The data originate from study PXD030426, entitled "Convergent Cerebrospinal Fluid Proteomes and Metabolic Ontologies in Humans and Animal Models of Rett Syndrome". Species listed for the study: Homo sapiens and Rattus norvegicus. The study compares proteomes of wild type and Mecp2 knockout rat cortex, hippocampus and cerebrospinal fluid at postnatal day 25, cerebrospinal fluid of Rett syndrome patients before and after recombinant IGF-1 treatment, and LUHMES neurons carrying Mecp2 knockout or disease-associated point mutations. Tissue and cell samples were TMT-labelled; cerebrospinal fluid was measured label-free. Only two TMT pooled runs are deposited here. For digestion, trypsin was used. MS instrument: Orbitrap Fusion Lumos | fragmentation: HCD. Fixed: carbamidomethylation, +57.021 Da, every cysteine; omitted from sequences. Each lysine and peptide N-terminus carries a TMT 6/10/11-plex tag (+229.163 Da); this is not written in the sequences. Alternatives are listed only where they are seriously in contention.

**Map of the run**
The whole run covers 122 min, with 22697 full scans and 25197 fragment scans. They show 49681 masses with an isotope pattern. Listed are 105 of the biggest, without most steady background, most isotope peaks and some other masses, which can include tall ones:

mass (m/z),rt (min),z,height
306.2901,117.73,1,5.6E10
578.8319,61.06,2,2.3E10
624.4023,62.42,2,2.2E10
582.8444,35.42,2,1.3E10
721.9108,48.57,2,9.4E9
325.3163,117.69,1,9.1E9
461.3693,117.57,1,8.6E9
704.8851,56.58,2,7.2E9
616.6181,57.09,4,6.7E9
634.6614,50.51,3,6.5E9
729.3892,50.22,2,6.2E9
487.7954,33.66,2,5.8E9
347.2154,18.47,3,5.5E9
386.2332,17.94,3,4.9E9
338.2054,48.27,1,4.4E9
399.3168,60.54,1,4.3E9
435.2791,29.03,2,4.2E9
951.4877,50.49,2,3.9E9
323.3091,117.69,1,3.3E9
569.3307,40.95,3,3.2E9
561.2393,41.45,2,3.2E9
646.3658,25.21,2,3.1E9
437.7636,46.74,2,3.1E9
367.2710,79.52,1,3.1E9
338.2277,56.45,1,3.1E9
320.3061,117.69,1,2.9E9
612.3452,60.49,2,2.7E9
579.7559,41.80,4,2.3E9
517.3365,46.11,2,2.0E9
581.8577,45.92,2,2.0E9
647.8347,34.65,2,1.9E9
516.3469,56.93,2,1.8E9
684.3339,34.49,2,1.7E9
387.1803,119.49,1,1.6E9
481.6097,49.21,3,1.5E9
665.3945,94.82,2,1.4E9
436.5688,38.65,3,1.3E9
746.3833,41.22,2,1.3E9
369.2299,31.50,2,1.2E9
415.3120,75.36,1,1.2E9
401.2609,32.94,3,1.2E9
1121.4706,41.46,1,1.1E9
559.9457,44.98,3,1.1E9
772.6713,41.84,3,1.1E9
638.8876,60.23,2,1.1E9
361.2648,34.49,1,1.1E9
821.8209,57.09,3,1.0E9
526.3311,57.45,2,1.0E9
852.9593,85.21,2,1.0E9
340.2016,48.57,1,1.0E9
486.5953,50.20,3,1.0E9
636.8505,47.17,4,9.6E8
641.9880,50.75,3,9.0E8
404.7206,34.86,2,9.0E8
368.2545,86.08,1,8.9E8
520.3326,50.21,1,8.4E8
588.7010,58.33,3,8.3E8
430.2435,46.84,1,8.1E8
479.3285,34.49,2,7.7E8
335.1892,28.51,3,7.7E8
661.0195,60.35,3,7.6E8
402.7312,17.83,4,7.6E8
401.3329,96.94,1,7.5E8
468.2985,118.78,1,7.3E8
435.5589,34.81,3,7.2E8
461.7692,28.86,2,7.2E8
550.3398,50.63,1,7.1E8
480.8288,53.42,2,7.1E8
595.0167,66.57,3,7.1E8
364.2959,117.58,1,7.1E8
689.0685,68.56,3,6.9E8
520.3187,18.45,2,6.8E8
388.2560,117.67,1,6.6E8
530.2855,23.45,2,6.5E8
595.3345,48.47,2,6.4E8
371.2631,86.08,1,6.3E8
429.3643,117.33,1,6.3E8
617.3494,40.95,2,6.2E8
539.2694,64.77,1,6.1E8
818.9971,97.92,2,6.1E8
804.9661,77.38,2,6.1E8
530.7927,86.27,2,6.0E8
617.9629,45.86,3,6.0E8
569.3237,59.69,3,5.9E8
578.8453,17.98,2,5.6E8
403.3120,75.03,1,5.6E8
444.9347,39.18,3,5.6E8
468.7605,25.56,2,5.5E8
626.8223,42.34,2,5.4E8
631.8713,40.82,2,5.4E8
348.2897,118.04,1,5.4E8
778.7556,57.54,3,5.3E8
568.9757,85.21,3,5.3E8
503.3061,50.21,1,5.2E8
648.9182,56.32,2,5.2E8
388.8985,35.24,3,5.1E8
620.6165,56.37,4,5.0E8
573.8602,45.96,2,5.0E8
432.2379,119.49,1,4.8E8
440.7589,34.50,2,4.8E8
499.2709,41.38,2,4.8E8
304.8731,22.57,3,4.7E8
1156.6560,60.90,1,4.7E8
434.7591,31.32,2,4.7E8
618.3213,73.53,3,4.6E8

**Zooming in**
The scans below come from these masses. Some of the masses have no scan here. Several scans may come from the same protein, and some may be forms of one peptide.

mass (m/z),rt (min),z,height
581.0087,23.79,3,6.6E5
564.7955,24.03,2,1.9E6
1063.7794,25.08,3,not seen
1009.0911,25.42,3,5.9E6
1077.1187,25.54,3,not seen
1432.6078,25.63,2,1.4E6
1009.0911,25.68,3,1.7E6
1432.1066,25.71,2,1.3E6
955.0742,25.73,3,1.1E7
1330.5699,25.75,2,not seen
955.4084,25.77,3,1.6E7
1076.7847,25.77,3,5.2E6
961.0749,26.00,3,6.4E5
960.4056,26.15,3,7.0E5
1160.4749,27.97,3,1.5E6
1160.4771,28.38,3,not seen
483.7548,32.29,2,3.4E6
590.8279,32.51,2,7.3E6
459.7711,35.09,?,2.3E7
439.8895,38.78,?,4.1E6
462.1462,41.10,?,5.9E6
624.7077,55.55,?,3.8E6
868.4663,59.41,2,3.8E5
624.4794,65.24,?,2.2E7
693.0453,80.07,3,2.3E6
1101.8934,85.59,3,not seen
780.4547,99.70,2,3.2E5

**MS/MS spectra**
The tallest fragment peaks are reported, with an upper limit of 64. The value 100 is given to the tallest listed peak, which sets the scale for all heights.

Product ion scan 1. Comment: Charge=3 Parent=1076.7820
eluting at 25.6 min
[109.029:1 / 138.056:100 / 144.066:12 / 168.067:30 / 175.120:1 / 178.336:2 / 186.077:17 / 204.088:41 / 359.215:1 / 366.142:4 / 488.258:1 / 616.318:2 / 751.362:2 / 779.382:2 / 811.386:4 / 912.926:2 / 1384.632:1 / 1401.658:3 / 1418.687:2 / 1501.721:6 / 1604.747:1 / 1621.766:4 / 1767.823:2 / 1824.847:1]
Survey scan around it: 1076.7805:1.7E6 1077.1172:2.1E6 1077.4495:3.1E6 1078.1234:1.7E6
Labelled peaks:
y1	175.120
b1	359.215
b2	488.258
b3	616.318
b4	779.382
HexNAc fragment oxonium	138.056
HexNAc fragment oxonium	144.066
HexNAc-2H2O oxonium	168.067
HexNAc-H2O oxonium	186.077
HexNAc oxonium	204.088
HexHexNAc oxonium	366.142
Y1++	811.386
Y2++	912.926
Y0	1418.687
Y1	1621.766
Y1+Fuc	1767.823
Y2	1824.847
Top hit: EEQYN[Glycan:HexNAc5Hex4Fuc1]STYR
Certainty: fairly confident, 90%
Source protein: Immunoglobulin gamma-1 heavy chain (P0DOX5, Homo sapiens) (or a close relative)

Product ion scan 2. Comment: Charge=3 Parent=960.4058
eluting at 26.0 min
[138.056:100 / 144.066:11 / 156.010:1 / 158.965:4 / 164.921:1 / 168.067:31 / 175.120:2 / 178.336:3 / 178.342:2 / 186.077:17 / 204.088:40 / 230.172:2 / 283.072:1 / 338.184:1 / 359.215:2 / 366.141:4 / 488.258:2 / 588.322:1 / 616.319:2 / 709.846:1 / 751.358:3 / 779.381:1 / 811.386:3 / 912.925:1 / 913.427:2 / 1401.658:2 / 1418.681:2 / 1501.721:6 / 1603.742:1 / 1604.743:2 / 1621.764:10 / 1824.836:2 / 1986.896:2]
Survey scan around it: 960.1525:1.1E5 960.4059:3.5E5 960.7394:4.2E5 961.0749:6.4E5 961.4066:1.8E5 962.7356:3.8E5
Labelled peaks:
y1	175.120
y2	338.184
b1	359.215
b2	488.258
b3	616.319
b4	779.381
y7-H2O	913.427
a3	588.322
HexNAc fragment oxonium	138.056
HexNAc fragment oxonium	144.066
HexNAc-2H2O oxonium	168.067
HexNAc-H2O oxonium	186.077
HexNAc oxonium	204.088
HexHexNAc oxonium	366.141
Y0++	709.846
Y1++	811.386
Y2++	912.925
Y0	1418.681
Y1	1621.764
Y2	1824.836
Y3	1986.896
cleaved tag	230.172
Top hit: EEQYN[Glycan:HexNAc4Hex4]STYR
Certainty: fairly confident, 90%
Source protein: Immunoglobulin gamma-1 heavy chain (P0DOX5, Homo sapiens) (or a close relative)

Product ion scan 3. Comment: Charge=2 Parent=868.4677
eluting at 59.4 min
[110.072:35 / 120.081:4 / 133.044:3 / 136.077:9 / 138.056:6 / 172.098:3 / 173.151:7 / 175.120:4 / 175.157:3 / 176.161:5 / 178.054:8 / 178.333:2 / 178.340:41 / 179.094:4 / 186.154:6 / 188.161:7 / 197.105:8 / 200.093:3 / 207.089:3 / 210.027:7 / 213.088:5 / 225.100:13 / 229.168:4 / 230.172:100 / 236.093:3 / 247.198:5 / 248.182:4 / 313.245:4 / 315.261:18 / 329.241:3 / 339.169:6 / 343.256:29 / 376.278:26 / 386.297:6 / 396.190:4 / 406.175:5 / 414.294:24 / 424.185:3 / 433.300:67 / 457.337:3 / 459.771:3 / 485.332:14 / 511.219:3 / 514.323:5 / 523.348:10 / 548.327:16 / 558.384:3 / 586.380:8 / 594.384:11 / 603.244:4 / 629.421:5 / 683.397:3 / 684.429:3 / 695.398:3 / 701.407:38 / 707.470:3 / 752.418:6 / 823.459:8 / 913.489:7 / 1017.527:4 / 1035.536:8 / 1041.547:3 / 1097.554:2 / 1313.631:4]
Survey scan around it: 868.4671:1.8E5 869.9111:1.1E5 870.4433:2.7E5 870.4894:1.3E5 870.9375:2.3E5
Labelled peaks:
y1	376.278
y2	433.300
y3	548.327
y4	695.398
y5	752.418
y6	823.459
y8	1035.536
b1	343.256
b2	414.294
b3	485.332
b4	586.380
b5	701.407
b7	913.489
b9	1041.547
y8-H2O	1017.527
b5-H2O	683.397
a1	315.261
a2	386.297
a3	457.337
a4	558.384
internal-DP	213.088
internal-PDAGFN[Deamidated]	603.244
immonium F	120.081
cleaved tag	230.172
Top hit: LAATDPDAGFN[Deamidated]GK
Certainty: confident, 99%
Source protein: Protocadherin Fat 2 (FAT2, Q9NYQ8, Homo sapiens)

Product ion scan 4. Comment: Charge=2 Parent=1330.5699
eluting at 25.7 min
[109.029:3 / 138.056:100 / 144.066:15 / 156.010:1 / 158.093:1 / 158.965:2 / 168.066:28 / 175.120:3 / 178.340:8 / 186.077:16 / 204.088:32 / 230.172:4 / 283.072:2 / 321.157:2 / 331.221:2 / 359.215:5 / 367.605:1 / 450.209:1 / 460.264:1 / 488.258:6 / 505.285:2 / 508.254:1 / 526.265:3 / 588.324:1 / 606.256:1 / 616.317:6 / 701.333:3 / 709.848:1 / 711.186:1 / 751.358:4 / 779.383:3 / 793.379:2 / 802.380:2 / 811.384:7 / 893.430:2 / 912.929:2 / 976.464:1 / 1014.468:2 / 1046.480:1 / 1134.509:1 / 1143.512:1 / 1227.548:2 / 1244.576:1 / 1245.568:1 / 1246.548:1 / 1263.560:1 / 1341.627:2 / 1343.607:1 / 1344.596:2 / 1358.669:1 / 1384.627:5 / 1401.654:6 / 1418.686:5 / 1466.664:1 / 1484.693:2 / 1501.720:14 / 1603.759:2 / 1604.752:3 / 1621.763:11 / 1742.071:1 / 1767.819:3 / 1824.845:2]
Labelled peaks:
y1	175.120
y4	526.265
b1	359.215
b2	488.258
b3	616.317
b4	779.383
b5	893.430
b8	1244.576
y1-NH3	158.093
y2-NH3	321.157
y4-H2O	508.254
b8-NH3	1227.548
a1	331.221
a2	460.264
a3	588.324
HexNAc fragment oxonium	138.056
HexNAc fragment oxonium	144.066
HexNAc-2H2O oxonium	168.066
HexNAc-H2O oxonium	186.077
HexNAc oxonium	204.088
Y0++	709.848
Y1++	811.384
Y2++	912.929
Y0	1418.686
Y1	1621.763
Y1+Fuc	1767.819
Y2	1824.845
cleaved tag	230.172
Top hit: EEQYN[Glycan:HexNAc3Hex3Fuc1]STYR
Certainty: fairly confident, 90%
Source protein: Immunoglobulin gamma-1 heavy chain (P0DOX5, Homo sapiens) (or a close relative)

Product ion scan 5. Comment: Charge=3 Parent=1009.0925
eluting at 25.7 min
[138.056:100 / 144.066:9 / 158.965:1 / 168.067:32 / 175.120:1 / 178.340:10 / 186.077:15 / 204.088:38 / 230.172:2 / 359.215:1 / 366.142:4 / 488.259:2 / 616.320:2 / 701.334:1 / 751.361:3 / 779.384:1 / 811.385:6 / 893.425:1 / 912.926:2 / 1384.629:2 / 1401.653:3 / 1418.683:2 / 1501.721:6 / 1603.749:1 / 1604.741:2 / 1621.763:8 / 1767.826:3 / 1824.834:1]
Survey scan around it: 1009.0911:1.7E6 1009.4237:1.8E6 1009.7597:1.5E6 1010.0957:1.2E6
Labelled peaks:
y1	175.120
b1	359.215
b2	488.259
b3	616.320
b4	779.384
b5	893.425
HexNAc fragment oxonium	138.056
HexNAc fragment oxonium	144.066
HexNAc-2H2O oxonium	168.067
HexNAc-H2O oxonium	186.077
HexNAc oxonium	204.088
HexHexNAc oxonium	366.142
Y1++	811.385
Y2++	912.926
Y0	1418.683
Y1	1621.763
Y1+Fuc	1767.826
Y2	1824.834
cleaved tag	230.172
Top hit: EEQYN[Glycan:HexNAc4Hex4Fuc1]STYR
Certainty: fairly confident, 90%
Source protein: Immunoglobulin gamma-1 heavy chain (P0DOX5, Homo sapiens) (or a close relative)

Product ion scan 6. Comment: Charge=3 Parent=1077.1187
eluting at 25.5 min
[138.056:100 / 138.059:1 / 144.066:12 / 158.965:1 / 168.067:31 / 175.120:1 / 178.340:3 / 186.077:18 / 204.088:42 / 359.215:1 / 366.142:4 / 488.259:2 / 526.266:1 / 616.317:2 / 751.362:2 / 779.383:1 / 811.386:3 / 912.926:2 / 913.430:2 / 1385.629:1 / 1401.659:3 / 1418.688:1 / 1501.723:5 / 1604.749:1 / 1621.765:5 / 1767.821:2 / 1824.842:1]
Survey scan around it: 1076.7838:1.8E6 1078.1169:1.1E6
Labelled peaks:
y1	175.120
y4	526.266
b1	359.215
b2	488.259
b3	616.317
b4	779.383
y7-H2O	913.430
HexNAc fragment oxonium	138.056
HexNAc fragment oxonium	144.066
HexNAc-2H2O oxonium	168.067
HexNAc-H2O oxonium	186.077
HexNAc oxonium	204.088
HexHexNAc oxonium	366.142
Y1++	811.386
Y2++	912.926
Y0	1418.688
Y1	1621.765
Y1+Fuc	1767.821
Y2	1824.842
Top hit: EEQYN[Glycan:HexNAc5Hex4Fuc1]STYR selected as M+1
Certainty: fairly confident, 90%
Source protein: Immunoglobulin gamma-1 heavy chain (P0DOX5, Homo sapiens) (or a close relative)

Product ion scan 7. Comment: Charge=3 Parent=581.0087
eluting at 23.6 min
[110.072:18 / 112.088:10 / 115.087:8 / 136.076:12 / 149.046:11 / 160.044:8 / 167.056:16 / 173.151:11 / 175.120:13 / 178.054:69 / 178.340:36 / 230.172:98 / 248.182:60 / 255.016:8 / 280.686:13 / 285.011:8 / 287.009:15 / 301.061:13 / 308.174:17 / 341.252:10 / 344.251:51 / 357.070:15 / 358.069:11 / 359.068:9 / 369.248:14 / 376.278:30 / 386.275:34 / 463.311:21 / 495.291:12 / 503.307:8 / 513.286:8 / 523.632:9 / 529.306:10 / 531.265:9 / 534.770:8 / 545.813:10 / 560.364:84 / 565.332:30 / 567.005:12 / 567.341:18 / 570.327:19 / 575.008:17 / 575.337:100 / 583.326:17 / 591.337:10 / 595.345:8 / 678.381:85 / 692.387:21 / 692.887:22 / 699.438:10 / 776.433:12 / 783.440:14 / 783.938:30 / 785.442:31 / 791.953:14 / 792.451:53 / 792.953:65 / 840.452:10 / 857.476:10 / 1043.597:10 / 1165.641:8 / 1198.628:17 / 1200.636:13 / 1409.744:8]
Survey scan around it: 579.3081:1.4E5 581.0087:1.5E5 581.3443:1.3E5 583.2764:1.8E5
Labelled peaks:
y1	376.278
y2	463.311
y3	560.364
y3++	280.686
y9++	565.332
y11++	678.381
b1	386.275
b6	857.476
b8++	513.286
b9++	591.337
y4-NH3	699.438
b3-NH3	595.345
b6-NH3	840.452
prec-H2O+++	575.008
prec-NH3+++	575.337
immonium R-NH3	112.088
cleaved tag	230.172
Top hit: RPEASSPARPSK
Certainty: confident, 99%
Source protein: Receptor-type tyrosine-protein phosphatase N2 (PTPRN2, Q92932, Homo sapiens)

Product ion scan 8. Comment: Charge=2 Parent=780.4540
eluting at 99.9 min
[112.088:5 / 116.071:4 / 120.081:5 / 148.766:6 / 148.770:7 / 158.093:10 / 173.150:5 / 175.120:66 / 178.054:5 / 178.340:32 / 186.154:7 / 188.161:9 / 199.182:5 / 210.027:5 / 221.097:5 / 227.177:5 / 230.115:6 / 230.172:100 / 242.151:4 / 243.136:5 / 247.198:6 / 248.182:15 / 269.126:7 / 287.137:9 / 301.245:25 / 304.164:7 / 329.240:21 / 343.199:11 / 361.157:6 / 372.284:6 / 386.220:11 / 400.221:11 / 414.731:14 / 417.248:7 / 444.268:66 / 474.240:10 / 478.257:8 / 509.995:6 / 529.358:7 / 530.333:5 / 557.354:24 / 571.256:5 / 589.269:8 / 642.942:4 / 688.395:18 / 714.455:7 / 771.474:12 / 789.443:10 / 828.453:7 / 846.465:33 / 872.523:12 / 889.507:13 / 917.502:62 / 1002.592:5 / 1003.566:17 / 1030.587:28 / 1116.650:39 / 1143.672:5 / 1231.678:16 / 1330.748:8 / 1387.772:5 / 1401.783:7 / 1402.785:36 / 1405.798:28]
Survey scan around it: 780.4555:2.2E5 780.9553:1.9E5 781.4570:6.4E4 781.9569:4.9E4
Labelled peaks:
y1	175.120
y2	304.164
y3	417.248
y4	530.333
y6	714.455
y7	771.474
y8	872.523
y9	1003.566
y10	1116.650
y11	1231.678
b1	329.240
b2	444.268
b3	557.354
b4	688.395
b5	789.443
b6	846.465
b7	917.502
b8	1030.587
b9	1143.672
y1-NH3	158.093
y2-NH3	287.137
y3-NH3	400.221
b6-H2O	828.453
a1	301.245
a3	529.358
a7	889.507
a8	1002.592
internal-LI-CO	199.182
internal-LI	227.177
internal-TGA	230.115
internal-GAL	242.151
internal-LE	243.136
internal-TGAL	343.199
internal-MTGA	361.157
immonium R-NH3	112.088
cleaved tag	230.172
Top hit: VDLMTGALILER
Certainty: confident, 99%
Source protein: Protocadherin Fat 2 (FAT2, Q9NYQ8, Homo sapiens)

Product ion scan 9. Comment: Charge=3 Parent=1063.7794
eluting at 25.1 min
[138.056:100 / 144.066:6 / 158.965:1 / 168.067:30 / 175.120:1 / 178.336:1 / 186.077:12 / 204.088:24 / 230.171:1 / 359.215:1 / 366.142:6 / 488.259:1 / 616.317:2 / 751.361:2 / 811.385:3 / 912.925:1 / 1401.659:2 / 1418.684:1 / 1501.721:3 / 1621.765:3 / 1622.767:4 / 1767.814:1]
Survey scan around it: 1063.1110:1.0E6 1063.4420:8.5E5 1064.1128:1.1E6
Labelled peaks:
y1	175.120
b1	359.215
b2	488.259
b3	616.317
HexNAc fragment oxonium	138.056
HexNAc fragment oxonium	144.066
HexNAc-2H2O oxonium	168.067
HexNAc-H2O oxonium	186.077
HexNAc oxonium	204.088
HexHexNAc oxonium	366.142
Y1++	811.385
Y2++	912.925
Y0	1418.684
Y1	1621.765
Y1+Fuc	1767.814
cleaved tag	230.171
Y1 iso1	1622.767
Top hit: EEQYN[Glycan:HexNAc4Hex5Fuc1]STYR selected as M+2
Certainty: fairly confident, 90%
Source protein: Immunoglobulin gamma-1 heavy chain (P0DOX5, Homo sapiens) (or a close relative)

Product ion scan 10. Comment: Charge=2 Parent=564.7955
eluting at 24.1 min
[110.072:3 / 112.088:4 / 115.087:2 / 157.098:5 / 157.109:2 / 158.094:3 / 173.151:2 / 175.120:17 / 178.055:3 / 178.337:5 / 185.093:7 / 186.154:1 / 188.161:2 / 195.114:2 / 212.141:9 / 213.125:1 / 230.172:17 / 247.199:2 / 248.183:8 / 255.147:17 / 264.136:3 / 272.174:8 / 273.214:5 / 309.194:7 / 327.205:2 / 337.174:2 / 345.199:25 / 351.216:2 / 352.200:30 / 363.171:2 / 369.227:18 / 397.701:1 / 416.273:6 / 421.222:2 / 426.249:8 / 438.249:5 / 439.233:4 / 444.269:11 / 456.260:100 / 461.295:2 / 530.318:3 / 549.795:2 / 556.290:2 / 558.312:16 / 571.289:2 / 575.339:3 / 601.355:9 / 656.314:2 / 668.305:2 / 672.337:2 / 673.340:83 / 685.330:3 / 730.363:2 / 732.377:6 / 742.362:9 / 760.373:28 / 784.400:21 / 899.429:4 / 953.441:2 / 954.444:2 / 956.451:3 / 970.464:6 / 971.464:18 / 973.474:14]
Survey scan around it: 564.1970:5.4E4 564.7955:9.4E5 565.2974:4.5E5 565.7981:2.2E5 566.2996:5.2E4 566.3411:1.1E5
Labelled peaks:
y1	175.120
y2	272.174
y3	369.227
y4	456.260
y5	571.289
y6	685.330
y7	784.400
b1	345.199
b2	444.269
b3	558.312
b4	673.340
b5	760.373
y1-H2O	157.109
y1-NH3	158.094
y2-NH3	255.147
y3-H2O	351.216
y3-NH3	352.200
y4-H2O	438.249
y4-NH3	439.233
y6-NH3	668.305
b4-NH3	656.314
b5-H2O	742.362
a2	416.273
a3	530.318
a5	732.377
prec-NH3++	556.290
internal-SP-CO	157.098
internal-SP	185.093
internal-PP	195.114
immonium R-NH3	112.088
cleaved tag	230.172
Top hit: DVNDSPPR
Certainty: confident, 99%
Source protein: Protocadherin Fat 2 (FAT2, Q9NYQ8, Homo sapiens) (or a close relative)

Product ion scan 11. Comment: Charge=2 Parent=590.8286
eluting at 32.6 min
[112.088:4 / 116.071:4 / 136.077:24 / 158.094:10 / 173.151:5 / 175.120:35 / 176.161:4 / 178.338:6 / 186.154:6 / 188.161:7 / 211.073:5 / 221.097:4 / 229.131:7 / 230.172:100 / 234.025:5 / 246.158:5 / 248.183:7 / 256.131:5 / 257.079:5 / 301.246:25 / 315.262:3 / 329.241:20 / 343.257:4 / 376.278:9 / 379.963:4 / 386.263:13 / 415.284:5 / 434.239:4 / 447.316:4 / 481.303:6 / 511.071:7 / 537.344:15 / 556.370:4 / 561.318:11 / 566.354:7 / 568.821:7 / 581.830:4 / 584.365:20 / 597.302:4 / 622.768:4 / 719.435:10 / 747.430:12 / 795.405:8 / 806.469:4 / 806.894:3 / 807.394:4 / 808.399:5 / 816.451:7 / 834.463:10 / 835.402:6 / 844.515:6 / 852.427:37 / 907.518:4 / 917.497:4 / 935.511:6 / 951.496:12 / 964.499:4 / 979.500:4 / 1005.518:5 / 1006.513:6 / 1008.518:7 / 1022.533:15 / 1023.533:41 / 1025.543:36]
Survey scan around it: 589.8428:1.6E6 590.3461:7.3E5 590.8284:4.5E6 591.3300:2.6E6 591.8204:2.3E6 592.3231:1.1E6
Labelled peaks:
y1	175.120
y2	246.158
y4	434.239
y5	597.302
y7	795.405
y8	852.427
b1	329.241
b2	386.263
b4	584.365
b5	747.430
b6	834.463
b7	935.511
y1-NH3	158.094
y2-NH3	229.131
y8-NH3	835.402
b4-H2O	566.354
b6-H2O	816.451
b7-H2O	917.497
a1	301.246
a4	556.370
a5	719.435
a6	806.469
a7	907.518
prec-H2O++	581.830
internal-GPT	256.131
immonium R-NH3	112.088
immonium Y	136.077
cleaved tag	230.172
Top hit: VGPTYSTAR
Certainty: confident, 99%
Source protein: Protocadherin Fat 2 (FAT2, Q9NYQ8, Homo sapiens)

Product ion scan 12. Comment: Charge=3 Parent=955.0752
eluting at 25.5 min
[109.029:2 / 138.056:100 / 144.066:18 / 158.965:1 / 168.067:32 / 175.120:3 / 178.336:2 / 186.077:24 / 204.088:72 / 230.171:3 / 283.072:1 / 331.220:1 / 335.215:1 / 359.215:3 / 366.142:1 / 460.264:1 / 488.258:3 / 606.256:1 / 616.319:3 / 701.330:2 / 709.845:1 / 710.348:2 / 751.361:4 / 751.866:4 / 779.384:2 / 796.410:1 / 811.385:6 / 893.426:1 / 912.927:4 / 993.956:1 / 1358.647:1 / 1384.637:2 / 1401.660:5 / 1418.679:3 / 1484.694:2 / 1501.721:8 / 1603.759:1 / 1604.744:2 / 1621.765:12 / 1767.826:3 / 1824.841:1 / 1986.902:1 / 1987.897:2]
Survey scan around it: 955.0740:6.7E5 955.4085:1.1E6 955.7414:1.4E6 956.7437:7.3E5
Labelled peaks:
y1	175.120
b1	359.215
b2	488.258
b3	616.319
b4	779.384
b5	893.426
a1	331.220
a2	460.264
HexNAc fragment oxonium	138.056
HexNAc fragment oxonium	144.066
HexNAc-2H2O oxonium	168.067
HexNAc-H2O oxonium	186.077
HexNAc oxonium	204.088
HexHexNAc oxonium	366.142
Y0++	709.845
Y1++	811.385
Y2++	912.927
Y3++	993.956
Y0	1418.679
Y1	1621.765
Y1+Fuc	1767.826
Y2	1824.841
Y3	1986.902
cleaved tag	230.171
Y0++ iso1	710.348
Y3 iso1	1987.897
Top hit: EEQYN[Glycan:HexNAc4Hex3Fuc1]STYR
Certainty: fairly confident, 90%
Source protein: Immunoglobulin gamma-1 heavy chain (P0DOX5, Homo sapiens) (or a close relative)

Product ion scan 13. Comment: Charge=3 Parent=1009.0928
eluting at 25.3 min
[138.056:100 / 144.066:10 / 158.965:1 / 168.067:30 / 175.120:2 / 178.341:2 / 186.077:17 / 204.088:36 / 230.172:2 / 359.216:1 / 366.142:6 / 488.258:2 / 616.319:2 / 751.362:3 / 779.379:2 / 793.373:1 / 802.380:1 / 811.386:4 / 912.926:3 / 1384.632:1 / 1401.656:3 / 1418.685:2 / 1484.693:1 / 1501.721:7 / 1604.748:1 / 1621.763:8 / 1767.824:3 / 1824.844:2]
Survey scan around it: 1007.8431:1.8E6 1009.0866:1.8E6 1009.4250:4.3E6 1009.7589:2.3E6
Labelled peaks:
y1	175.120
b1	359.216
b2	488.258
b3	616.319
b4	779.379
HexNAc fragment oxonium	138.056
HexNAc fragment oxonium	144.066
HexNAc-2H2O oxonium	168.067
HexNAc-H2O oxonium	186.077
HexNAc oxonium	204.088
HexHexNAc oxonium	366.142
Y1++	811.386
Y2++	912.926
Y0	1418.685
Y1	1621.763
Y1+Fuc	1767.824
Y2	1824.844
cleaved tag	230.172
Top hit: EEQYN[Glycan:HexNAc4Hex4Fuc1]STYR
Certainty: fairly confident, 90%
Source protein: Immunoglobulin gamma-1 heavy chain (P0DOX5, Homo sapiens) (or a close relative)

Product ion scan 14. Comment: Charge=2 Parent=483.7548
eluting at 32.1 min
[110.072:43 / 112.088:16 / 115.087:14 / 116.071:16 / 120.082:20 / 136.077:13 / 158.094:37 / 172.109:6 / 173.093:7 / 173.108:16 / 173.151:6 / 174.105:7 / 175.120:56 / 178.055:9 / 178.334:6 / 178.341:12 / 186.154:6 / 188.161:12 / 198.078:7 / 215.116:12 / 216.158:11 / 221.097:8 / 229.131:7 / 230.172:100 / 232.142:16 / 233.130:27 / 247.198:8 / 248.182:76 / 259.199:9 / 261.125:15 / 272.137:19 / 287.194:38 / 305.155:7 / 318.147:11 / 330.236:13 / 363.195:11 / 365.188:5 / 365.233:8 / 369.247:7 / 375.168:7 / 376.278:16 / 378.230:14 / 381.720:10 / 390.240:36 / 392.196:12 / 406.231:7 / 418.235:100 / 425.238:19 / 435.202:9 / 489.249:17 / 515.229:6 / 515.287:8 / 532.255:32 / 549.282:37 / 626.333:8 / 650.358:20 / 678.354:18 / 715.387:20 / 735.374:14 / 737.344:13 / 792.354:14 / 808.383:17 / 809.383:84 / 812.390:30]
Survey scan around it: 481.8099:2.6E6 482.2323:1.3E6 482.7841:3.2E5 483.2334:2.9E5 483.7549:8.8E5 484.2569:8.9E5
Labelled peaks:
y1	175.120
y2	232.142
y5	549.282
b1	287.194
b2	418.235
b3	515.287
b4	678.354
b5	735.374
y1-NH3	158.094
y2-NH3	215.116
y3-NH3	272.137
y4-NH3	435.202
y5-NH3	532.255
a1	259.199
a2	390.240
a4	650.358
internal-PYG	318.147
internal-PYGG	375.168
immonium R-NH3	112.088
immonium Y	136.077
cleaved tag	230.172
Top hit: GMPYGGR
Certainty: confident, 98%
Source protein: Protein-glutamine gamma-glutamyltransferase K (TGM1, P22735, Homo sapiens)

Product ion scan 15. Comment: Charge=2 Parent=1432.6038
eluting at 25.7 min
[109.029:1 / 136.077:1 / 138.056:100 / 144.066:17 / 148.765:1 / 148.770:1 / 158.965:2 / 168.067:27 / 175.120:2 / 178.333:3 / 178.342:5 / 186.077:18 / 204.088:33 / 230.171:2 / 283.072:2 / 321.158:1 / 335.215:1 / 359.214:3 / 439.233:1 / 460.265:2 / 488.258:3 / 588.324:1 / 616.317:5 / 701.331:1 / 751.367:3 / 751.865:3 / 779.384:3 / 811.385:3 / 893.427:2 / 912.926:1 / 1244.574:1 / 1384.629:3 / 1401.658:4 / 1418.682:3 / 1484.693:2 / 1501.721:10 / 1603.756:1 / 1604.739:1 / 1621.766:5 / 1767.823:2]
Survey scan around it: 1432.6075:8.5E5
Labelled peaks:
y1	175.120
y3	439.233
b1	359.214
b2	488.258
b3	616.317
b4	779.384
b5	893.427
b8	1244.574
y2-NH3	321.158
a2	460.265
a3	588.324
HexNAc fragment oxonium	138.056
HexNAc fragment oxonium	144.066
HexNAc-2H2O oxonium	168.067
HexNAc-H2O oxonium	186.077
HexNAc oxonium	204.088
Y1++	811.385
Y2++	912.926
Y0	1418.682
Y1	1621.766
Y1+Fuc	1767.823
immonium Y	136.077
cleaved tag	230.171
Top hit: EEQYN[Glycan:HexNAc4Hex3Fuc1]STYR selected as M+1
Certainty: fairly confident, 90%
Source protein: Immunoglobulin gamma-1 heavy chain (P0DOX5, Homo sapiens) (or a close relative)

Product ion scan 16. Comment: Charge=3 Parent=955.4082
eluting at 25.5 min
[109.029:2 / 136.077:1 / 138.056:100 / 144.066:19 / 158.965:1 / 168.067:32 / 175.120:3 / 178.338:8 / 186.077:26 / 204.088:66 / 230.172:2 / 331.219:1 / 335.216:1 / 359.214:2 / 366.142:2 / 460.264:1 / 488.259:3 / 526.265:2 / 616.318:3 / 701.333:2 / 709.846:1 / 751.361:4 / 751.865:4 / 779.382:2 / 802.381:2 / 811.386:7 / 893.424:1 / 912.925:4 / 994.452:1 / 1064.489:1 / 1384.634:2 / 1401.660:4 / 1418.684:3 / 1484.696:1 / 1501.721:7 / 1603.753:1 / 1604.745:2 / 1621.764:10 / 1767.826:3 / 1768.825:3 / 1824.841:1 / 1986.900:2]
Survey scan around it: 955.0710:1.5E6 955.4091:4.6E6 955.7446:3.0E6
Labelled peaks:
y1	175.120
y4	526.265
b1	359.214
b2	488.259
b3	616.318
b4	779.382
b5	893.424
b7-NH3	1064.489
a1	331.219
a2	460.264
HexNAc fragment oxonium	138.056
HexNAc fragment oxonium	144.066
HexNAc-2H2O oxonium	168.067
HexNAc-H2O oxonium	186.077
HexNAc oxonium	204.088
HexHexNAc oxonium	366.142
Y0++	709.846
Y1++	811.386
Y2++	912.925
Y0	1418.684
Y1	1621.764
Y1+Fuc	1767.826
Y2	1824.841
Y3	1986.900
immonium Y	136.077
cleaved tag	230.172
Y1+Fuc iso1	1768.825
Top hit: EEQYN[Glycan:HexNAc4Hex3Fuc1]STYR selected as M+1
Certainty: fairly confident, 90%
Source protein: Immunoglobulin gamma-1 heavy chain (P0DOX5, Homo sapiens) (or a close relative)

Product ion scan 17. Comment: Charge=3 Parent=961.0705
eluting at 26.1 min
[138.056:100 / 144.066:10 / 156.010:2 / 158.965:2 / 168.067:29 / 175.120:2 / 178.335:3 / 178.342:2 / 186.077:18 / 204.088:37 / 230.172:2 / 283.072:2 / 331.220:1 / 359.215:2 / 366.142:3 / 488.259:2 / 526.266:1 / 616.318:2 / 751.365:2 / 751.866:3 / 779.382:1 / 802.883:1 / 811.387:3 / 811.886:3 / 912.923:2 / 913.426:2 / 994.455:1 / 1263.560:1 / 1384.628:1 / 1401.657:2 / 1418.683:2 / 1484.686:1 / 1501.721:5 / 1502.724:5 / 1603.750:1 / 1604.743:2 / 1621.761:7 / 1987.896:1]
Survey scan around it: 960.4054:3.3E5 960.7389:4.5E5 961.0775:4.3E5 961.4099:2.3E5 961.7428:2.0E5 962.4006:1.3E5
Labelled peaks:
y1	175.120
y4	526.266
b1	359.215
b2	488.259
b3	616.318
b4	779.382
y7-H2O	913.426
a1	331.220
HexNAc fragment oxonium	138.056
HexNAc fragment oxonium	144.066
HexNAc-2H2O oxonium	168.067
HexNAc-H2O oxonium	186.077
HexNAc oxonium	204.088
HexHexNAc oxonium	366.142
Y1++	811.387
Y2++	912.923
Y0	1418.683
Y1	1621.761
cleaved tag	230.172
Y1++ iso1	811.886
Top hit: EEQYN[Glycan:HexNAc4Hex4]STYR selected as M+2
Certainty: fairly confident, 90%
Source protein: Immunoglobulin gamma-1 heavy chain (P0DOX5, Homo sapiens) (or a close relative)

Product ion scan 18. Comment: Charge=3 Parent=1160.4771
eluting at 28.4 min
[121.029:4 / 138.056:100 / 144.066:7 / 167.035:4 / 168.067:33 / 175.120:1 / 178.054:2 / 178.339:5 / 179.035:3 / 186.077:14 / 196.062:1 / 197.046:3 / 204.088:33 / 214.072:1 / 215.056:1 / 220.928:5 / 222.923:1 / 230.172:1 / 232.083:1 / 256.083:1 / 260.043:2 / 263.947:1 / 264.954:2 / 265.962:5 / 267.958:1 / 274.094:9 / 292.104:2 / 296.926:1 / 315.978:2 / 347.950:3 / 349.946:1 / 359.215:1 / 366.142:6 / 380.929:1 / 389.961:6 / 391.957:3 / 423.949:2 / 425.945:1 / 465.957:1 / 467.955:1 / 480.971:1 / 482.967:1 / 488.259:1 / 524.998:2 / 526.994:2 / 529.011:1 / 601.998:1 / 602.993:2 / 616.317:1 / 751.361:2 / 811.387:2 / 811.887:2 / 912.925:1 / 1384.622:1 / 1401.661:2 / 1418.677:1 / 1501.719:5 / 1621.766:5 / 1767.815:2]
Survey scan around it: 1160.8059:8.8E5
Labelled peaks:
y1	175.120
b1	359.215
b2	488.259
b3	616.317
HexNAc fragment oxonium	138.056
HexNAc fragment oxonium	144.066
HexNAc-2H2O oxonium	168.067
HexNAc-H2O oxonium	186.077
HexNAc oxonium	204.088
NeuAc-H2O oxonium	274.094
NeuAc oxonium	292.104
HexHexNAc oxonium	366.142
Y1++	811.387
Y2++	912.925
Y0	1418.677
Y1	1621.766
Y1+Fuc	1767.815
cleaved tag	230.172
Y1++ iso1	811.887
Top hit: EEQYN[Glycan:HexNAc4Hex5Fuc1NeuAc1]STYR selected as M+1
Certainty: fairly confident, 90%
Source protein: Immunoglobulin gamma-1 heavy chain (P0DOX5, Homo sapiens) (or a close relative)

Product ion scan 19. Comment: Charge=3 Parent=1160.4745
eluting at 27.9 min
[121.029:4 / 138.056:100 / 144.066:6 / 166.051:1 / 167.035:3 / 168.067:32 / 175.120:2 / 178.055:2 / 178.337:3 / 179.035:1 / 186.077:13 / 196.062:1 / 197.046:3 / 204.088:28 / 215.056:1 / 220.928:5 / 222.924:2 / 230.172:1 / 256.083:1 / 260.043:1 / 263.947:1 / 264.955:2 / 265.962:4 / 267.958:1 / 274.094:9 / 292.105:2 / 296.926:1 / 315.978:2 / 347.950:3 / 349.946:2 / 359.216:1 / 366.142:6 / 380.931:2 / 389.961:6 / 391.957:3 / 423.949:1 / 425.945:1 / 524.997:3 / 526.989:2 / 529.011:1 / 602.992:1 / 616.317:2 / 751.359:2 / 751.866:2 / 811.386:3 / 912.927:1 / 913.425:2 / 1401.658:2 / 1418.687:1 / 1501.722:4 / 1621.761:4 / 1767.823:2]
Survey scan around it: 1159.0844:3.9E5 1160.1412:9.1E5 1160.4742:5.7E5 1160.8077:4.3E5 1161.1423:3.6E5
Labelled peaks:
y1	175.120
b1	359.216
b3	616.317
y7-H2O	913.425
HexNAc fragment oxonium	138.056
HexNAc fragment oxonium	144.066
HexNAc-2H2O oxonium	168.067
HexNAc-H2O oxonium	186.077
HexNAc oxonium	204.088
NeuAc-H2O oxonium	274.094
NeuAc oxonium	292.105
HexHexNAc oxonium	366.142
Y1++	811.386
Y2++	912.927
Y0	1418.687
Y1	1621.761
Y1+Fuc	1767.823
cleaved tag	230.172
Top hit: EEQYN[Glycan:HexNAc4Hex5Fuc1NeuAc1]STYR selected as M+1
Certainty: fairly confident, 90%
Source protein: Immunoglobulin gamma-1 heavy chain (P0DOX5, Homo sapiens) (or a close relative)

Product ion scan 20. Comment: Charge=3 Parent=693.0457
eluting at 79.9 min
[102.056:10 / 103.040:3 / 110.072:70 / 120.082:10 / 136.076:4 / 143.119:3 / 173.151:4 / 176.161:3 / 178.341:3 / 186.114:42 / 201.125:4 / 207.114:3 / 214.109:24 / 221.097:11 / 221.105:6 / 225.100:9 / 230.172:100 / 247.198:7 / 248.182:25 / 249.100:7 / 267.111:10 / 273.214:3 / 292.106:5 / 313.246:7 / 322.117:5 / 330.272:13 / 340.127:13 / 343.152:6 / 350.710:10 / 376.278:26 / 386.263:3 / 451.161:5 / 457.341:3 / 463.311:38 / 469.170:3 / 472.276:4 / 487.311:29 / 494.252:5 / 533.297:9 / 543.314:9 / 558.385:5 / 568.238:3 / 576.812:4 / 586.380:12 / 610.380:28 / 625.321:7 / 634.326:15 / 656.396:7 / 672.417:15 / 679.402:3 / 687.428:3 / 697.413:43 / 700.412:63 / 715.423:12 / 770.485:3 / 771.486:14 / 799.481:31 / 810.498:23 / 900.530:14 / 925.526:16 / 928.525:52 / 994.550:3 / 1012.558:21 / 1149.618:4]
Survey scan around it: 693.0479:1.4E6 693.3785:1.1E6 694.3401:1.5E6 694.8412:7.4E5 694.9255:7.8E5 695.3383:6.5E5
Labelled peaks: -
Top hit: unidentified

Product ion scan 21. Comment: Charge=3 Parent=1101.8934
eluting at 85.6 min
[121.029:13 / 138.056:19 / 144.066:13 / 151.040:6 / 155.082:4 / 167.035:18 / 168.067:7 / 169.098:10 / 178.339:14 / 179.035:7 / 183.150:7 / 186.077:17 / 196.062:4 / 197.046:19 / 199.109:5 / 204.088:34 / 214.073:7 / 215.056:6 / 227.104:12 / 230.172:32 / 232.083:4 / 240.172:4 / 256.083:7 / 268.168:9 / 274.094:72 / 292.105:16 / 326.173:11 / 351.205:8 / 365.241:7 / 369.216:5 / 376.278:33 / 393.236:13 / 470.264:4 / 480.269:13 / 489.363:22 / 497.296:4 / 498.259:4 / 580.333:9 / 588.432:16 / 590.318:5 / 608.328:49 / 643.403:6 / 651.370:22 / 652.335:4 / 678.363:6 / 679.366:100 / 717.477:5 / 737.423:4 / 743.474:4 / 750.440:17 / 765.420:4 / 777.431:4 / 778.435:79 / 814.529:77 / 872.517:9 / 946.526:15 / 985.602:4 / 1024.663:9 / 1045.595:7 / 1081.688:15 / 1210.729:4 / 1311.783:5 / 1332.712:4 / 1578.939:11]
Labelled peaks: -
Top hit: unknown

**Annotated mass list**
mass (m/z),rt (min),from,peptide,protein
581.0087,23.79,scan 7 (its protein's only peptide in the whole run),RPEASSPARPSK,PTPRN2 (rests on one peptide)
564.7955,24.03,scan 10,DVNDSPPR,FAT2 (or a close relative)
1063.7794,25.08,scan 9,EEQYN[Glycan:HexNAc4Hex5Fuc1]STYR selected as M+2,Immunoglobulin gamma-1 heavy chain (P0DOX5) (or a close relative)
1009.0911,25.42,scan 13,EEQYN[Glycan:HexNAc4Hex4Fuc1]STYR,Immunoglobulin gamma-1 heavy chain (P0DOX5) (or a close relative)
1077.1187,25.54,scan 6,EEQYN[Glycan:HexNAc5Hex4Fuc1]STYR selected as M+1,Immunoglobulin gamma-1 heavy chain (P0DOX5) (or a close relative)
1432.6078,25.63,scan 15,EEQYN[Glycan:HexNAc4Hex3Fuc1]STYR selected as M+1,Immunoglobulin gamma-1 heavy chain (P0DOX5) (or a close relative)
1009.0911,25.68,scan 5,EEQYN[Glycan:HexNAc4Hex4Fuc1]STYR,Immunoglobulin gamma-1 heavy chain (P0DOX5) (or a close relative)
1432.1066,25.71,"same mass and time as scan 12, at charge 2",EEQYN[Glycan:HexNAc4Hex3Fuc1]STYR,Immunoglobulin gamma-1 heavy chain (P0DOX5) (or a close relative)
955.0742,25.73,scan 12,EEQYN[Glycan:HexNAc4Hex3Fuc1]STYR,Immunoglobulin gamma-1 heavy chain (P0DOX5) (or a close relative)
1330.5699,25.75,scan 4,EEQYN[Glycan:HexNAc3Hex3Fuc1]STYR,Immunoglobulin gamma-1 heavy chain (P0DOX5) (or a close relative)
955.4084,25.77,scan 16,EEQYN[Glycan:HexNAc4Hex3Fuc1]STYR selected as M+1,Immunoglobulin gamma-1 heavy chain (P0DOX5) (or a close relative)
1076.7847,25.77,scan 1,EEQYN[Glycan:HexNAc5Hex4Fuc1]STYR,Immunoglobulin gamma-1 heavy chain (P0DOX5) (or a close relative)
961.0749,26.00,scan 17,EEQYN[Glycan:HexNAc4Hex4]STYR selected as M+2,Immunoglobulin gamma-1 heavy chain (P0DOX5) (or a close relative)
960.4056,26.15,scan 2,EEQYN[Glycan:HexNAc4Hex4]STYR,Immunoglobulin gamma-1 heavy chain (P0DOX5) (or a close relative)
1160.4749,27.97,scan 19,EEQYN[Glycan:HexNAc4Hex5Fuc1NeuAc1]STYR selected as M+1,Immunoglobulin gamma-1 heavy chain (P0DOX5) (or a close relative)
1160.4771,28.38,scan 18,EEQYN[Glycan:HexNAc4Hex5Fuc1NeuAc1]STYR selected as M+1,Immunoglobulin gamma-1 heavy chain (P0DOX5) (or a close relative)
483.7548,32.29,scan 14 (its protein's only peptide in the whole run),GMPYGGR,TGM1 (rests on one peptide)
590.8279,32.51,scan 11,VGPTYSTAR,FAT2
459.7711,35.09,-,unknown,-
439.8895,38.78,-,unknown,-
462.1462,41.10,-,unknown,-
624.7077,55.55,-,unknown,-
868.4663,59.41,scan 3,LAATDPDAGFN[Deamidated]GK,FAT2
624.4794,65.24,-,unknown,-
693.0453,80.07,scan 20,unknown,-
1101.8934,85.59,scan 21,unknown,-
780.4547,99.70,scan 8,VDLMTGALILER,FAT2

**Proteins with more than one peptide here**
- Scans 3, 8, 10 and 11: 4 peptides of Protocadherin Fat 2 (FAT2, Q9NYQ8, Homo sapiens). These scans cover residues 737-749, 974-985, 1864-1871 and 3747-3755 of its 4349 residues. 1 of the peptides could also come from a close relative.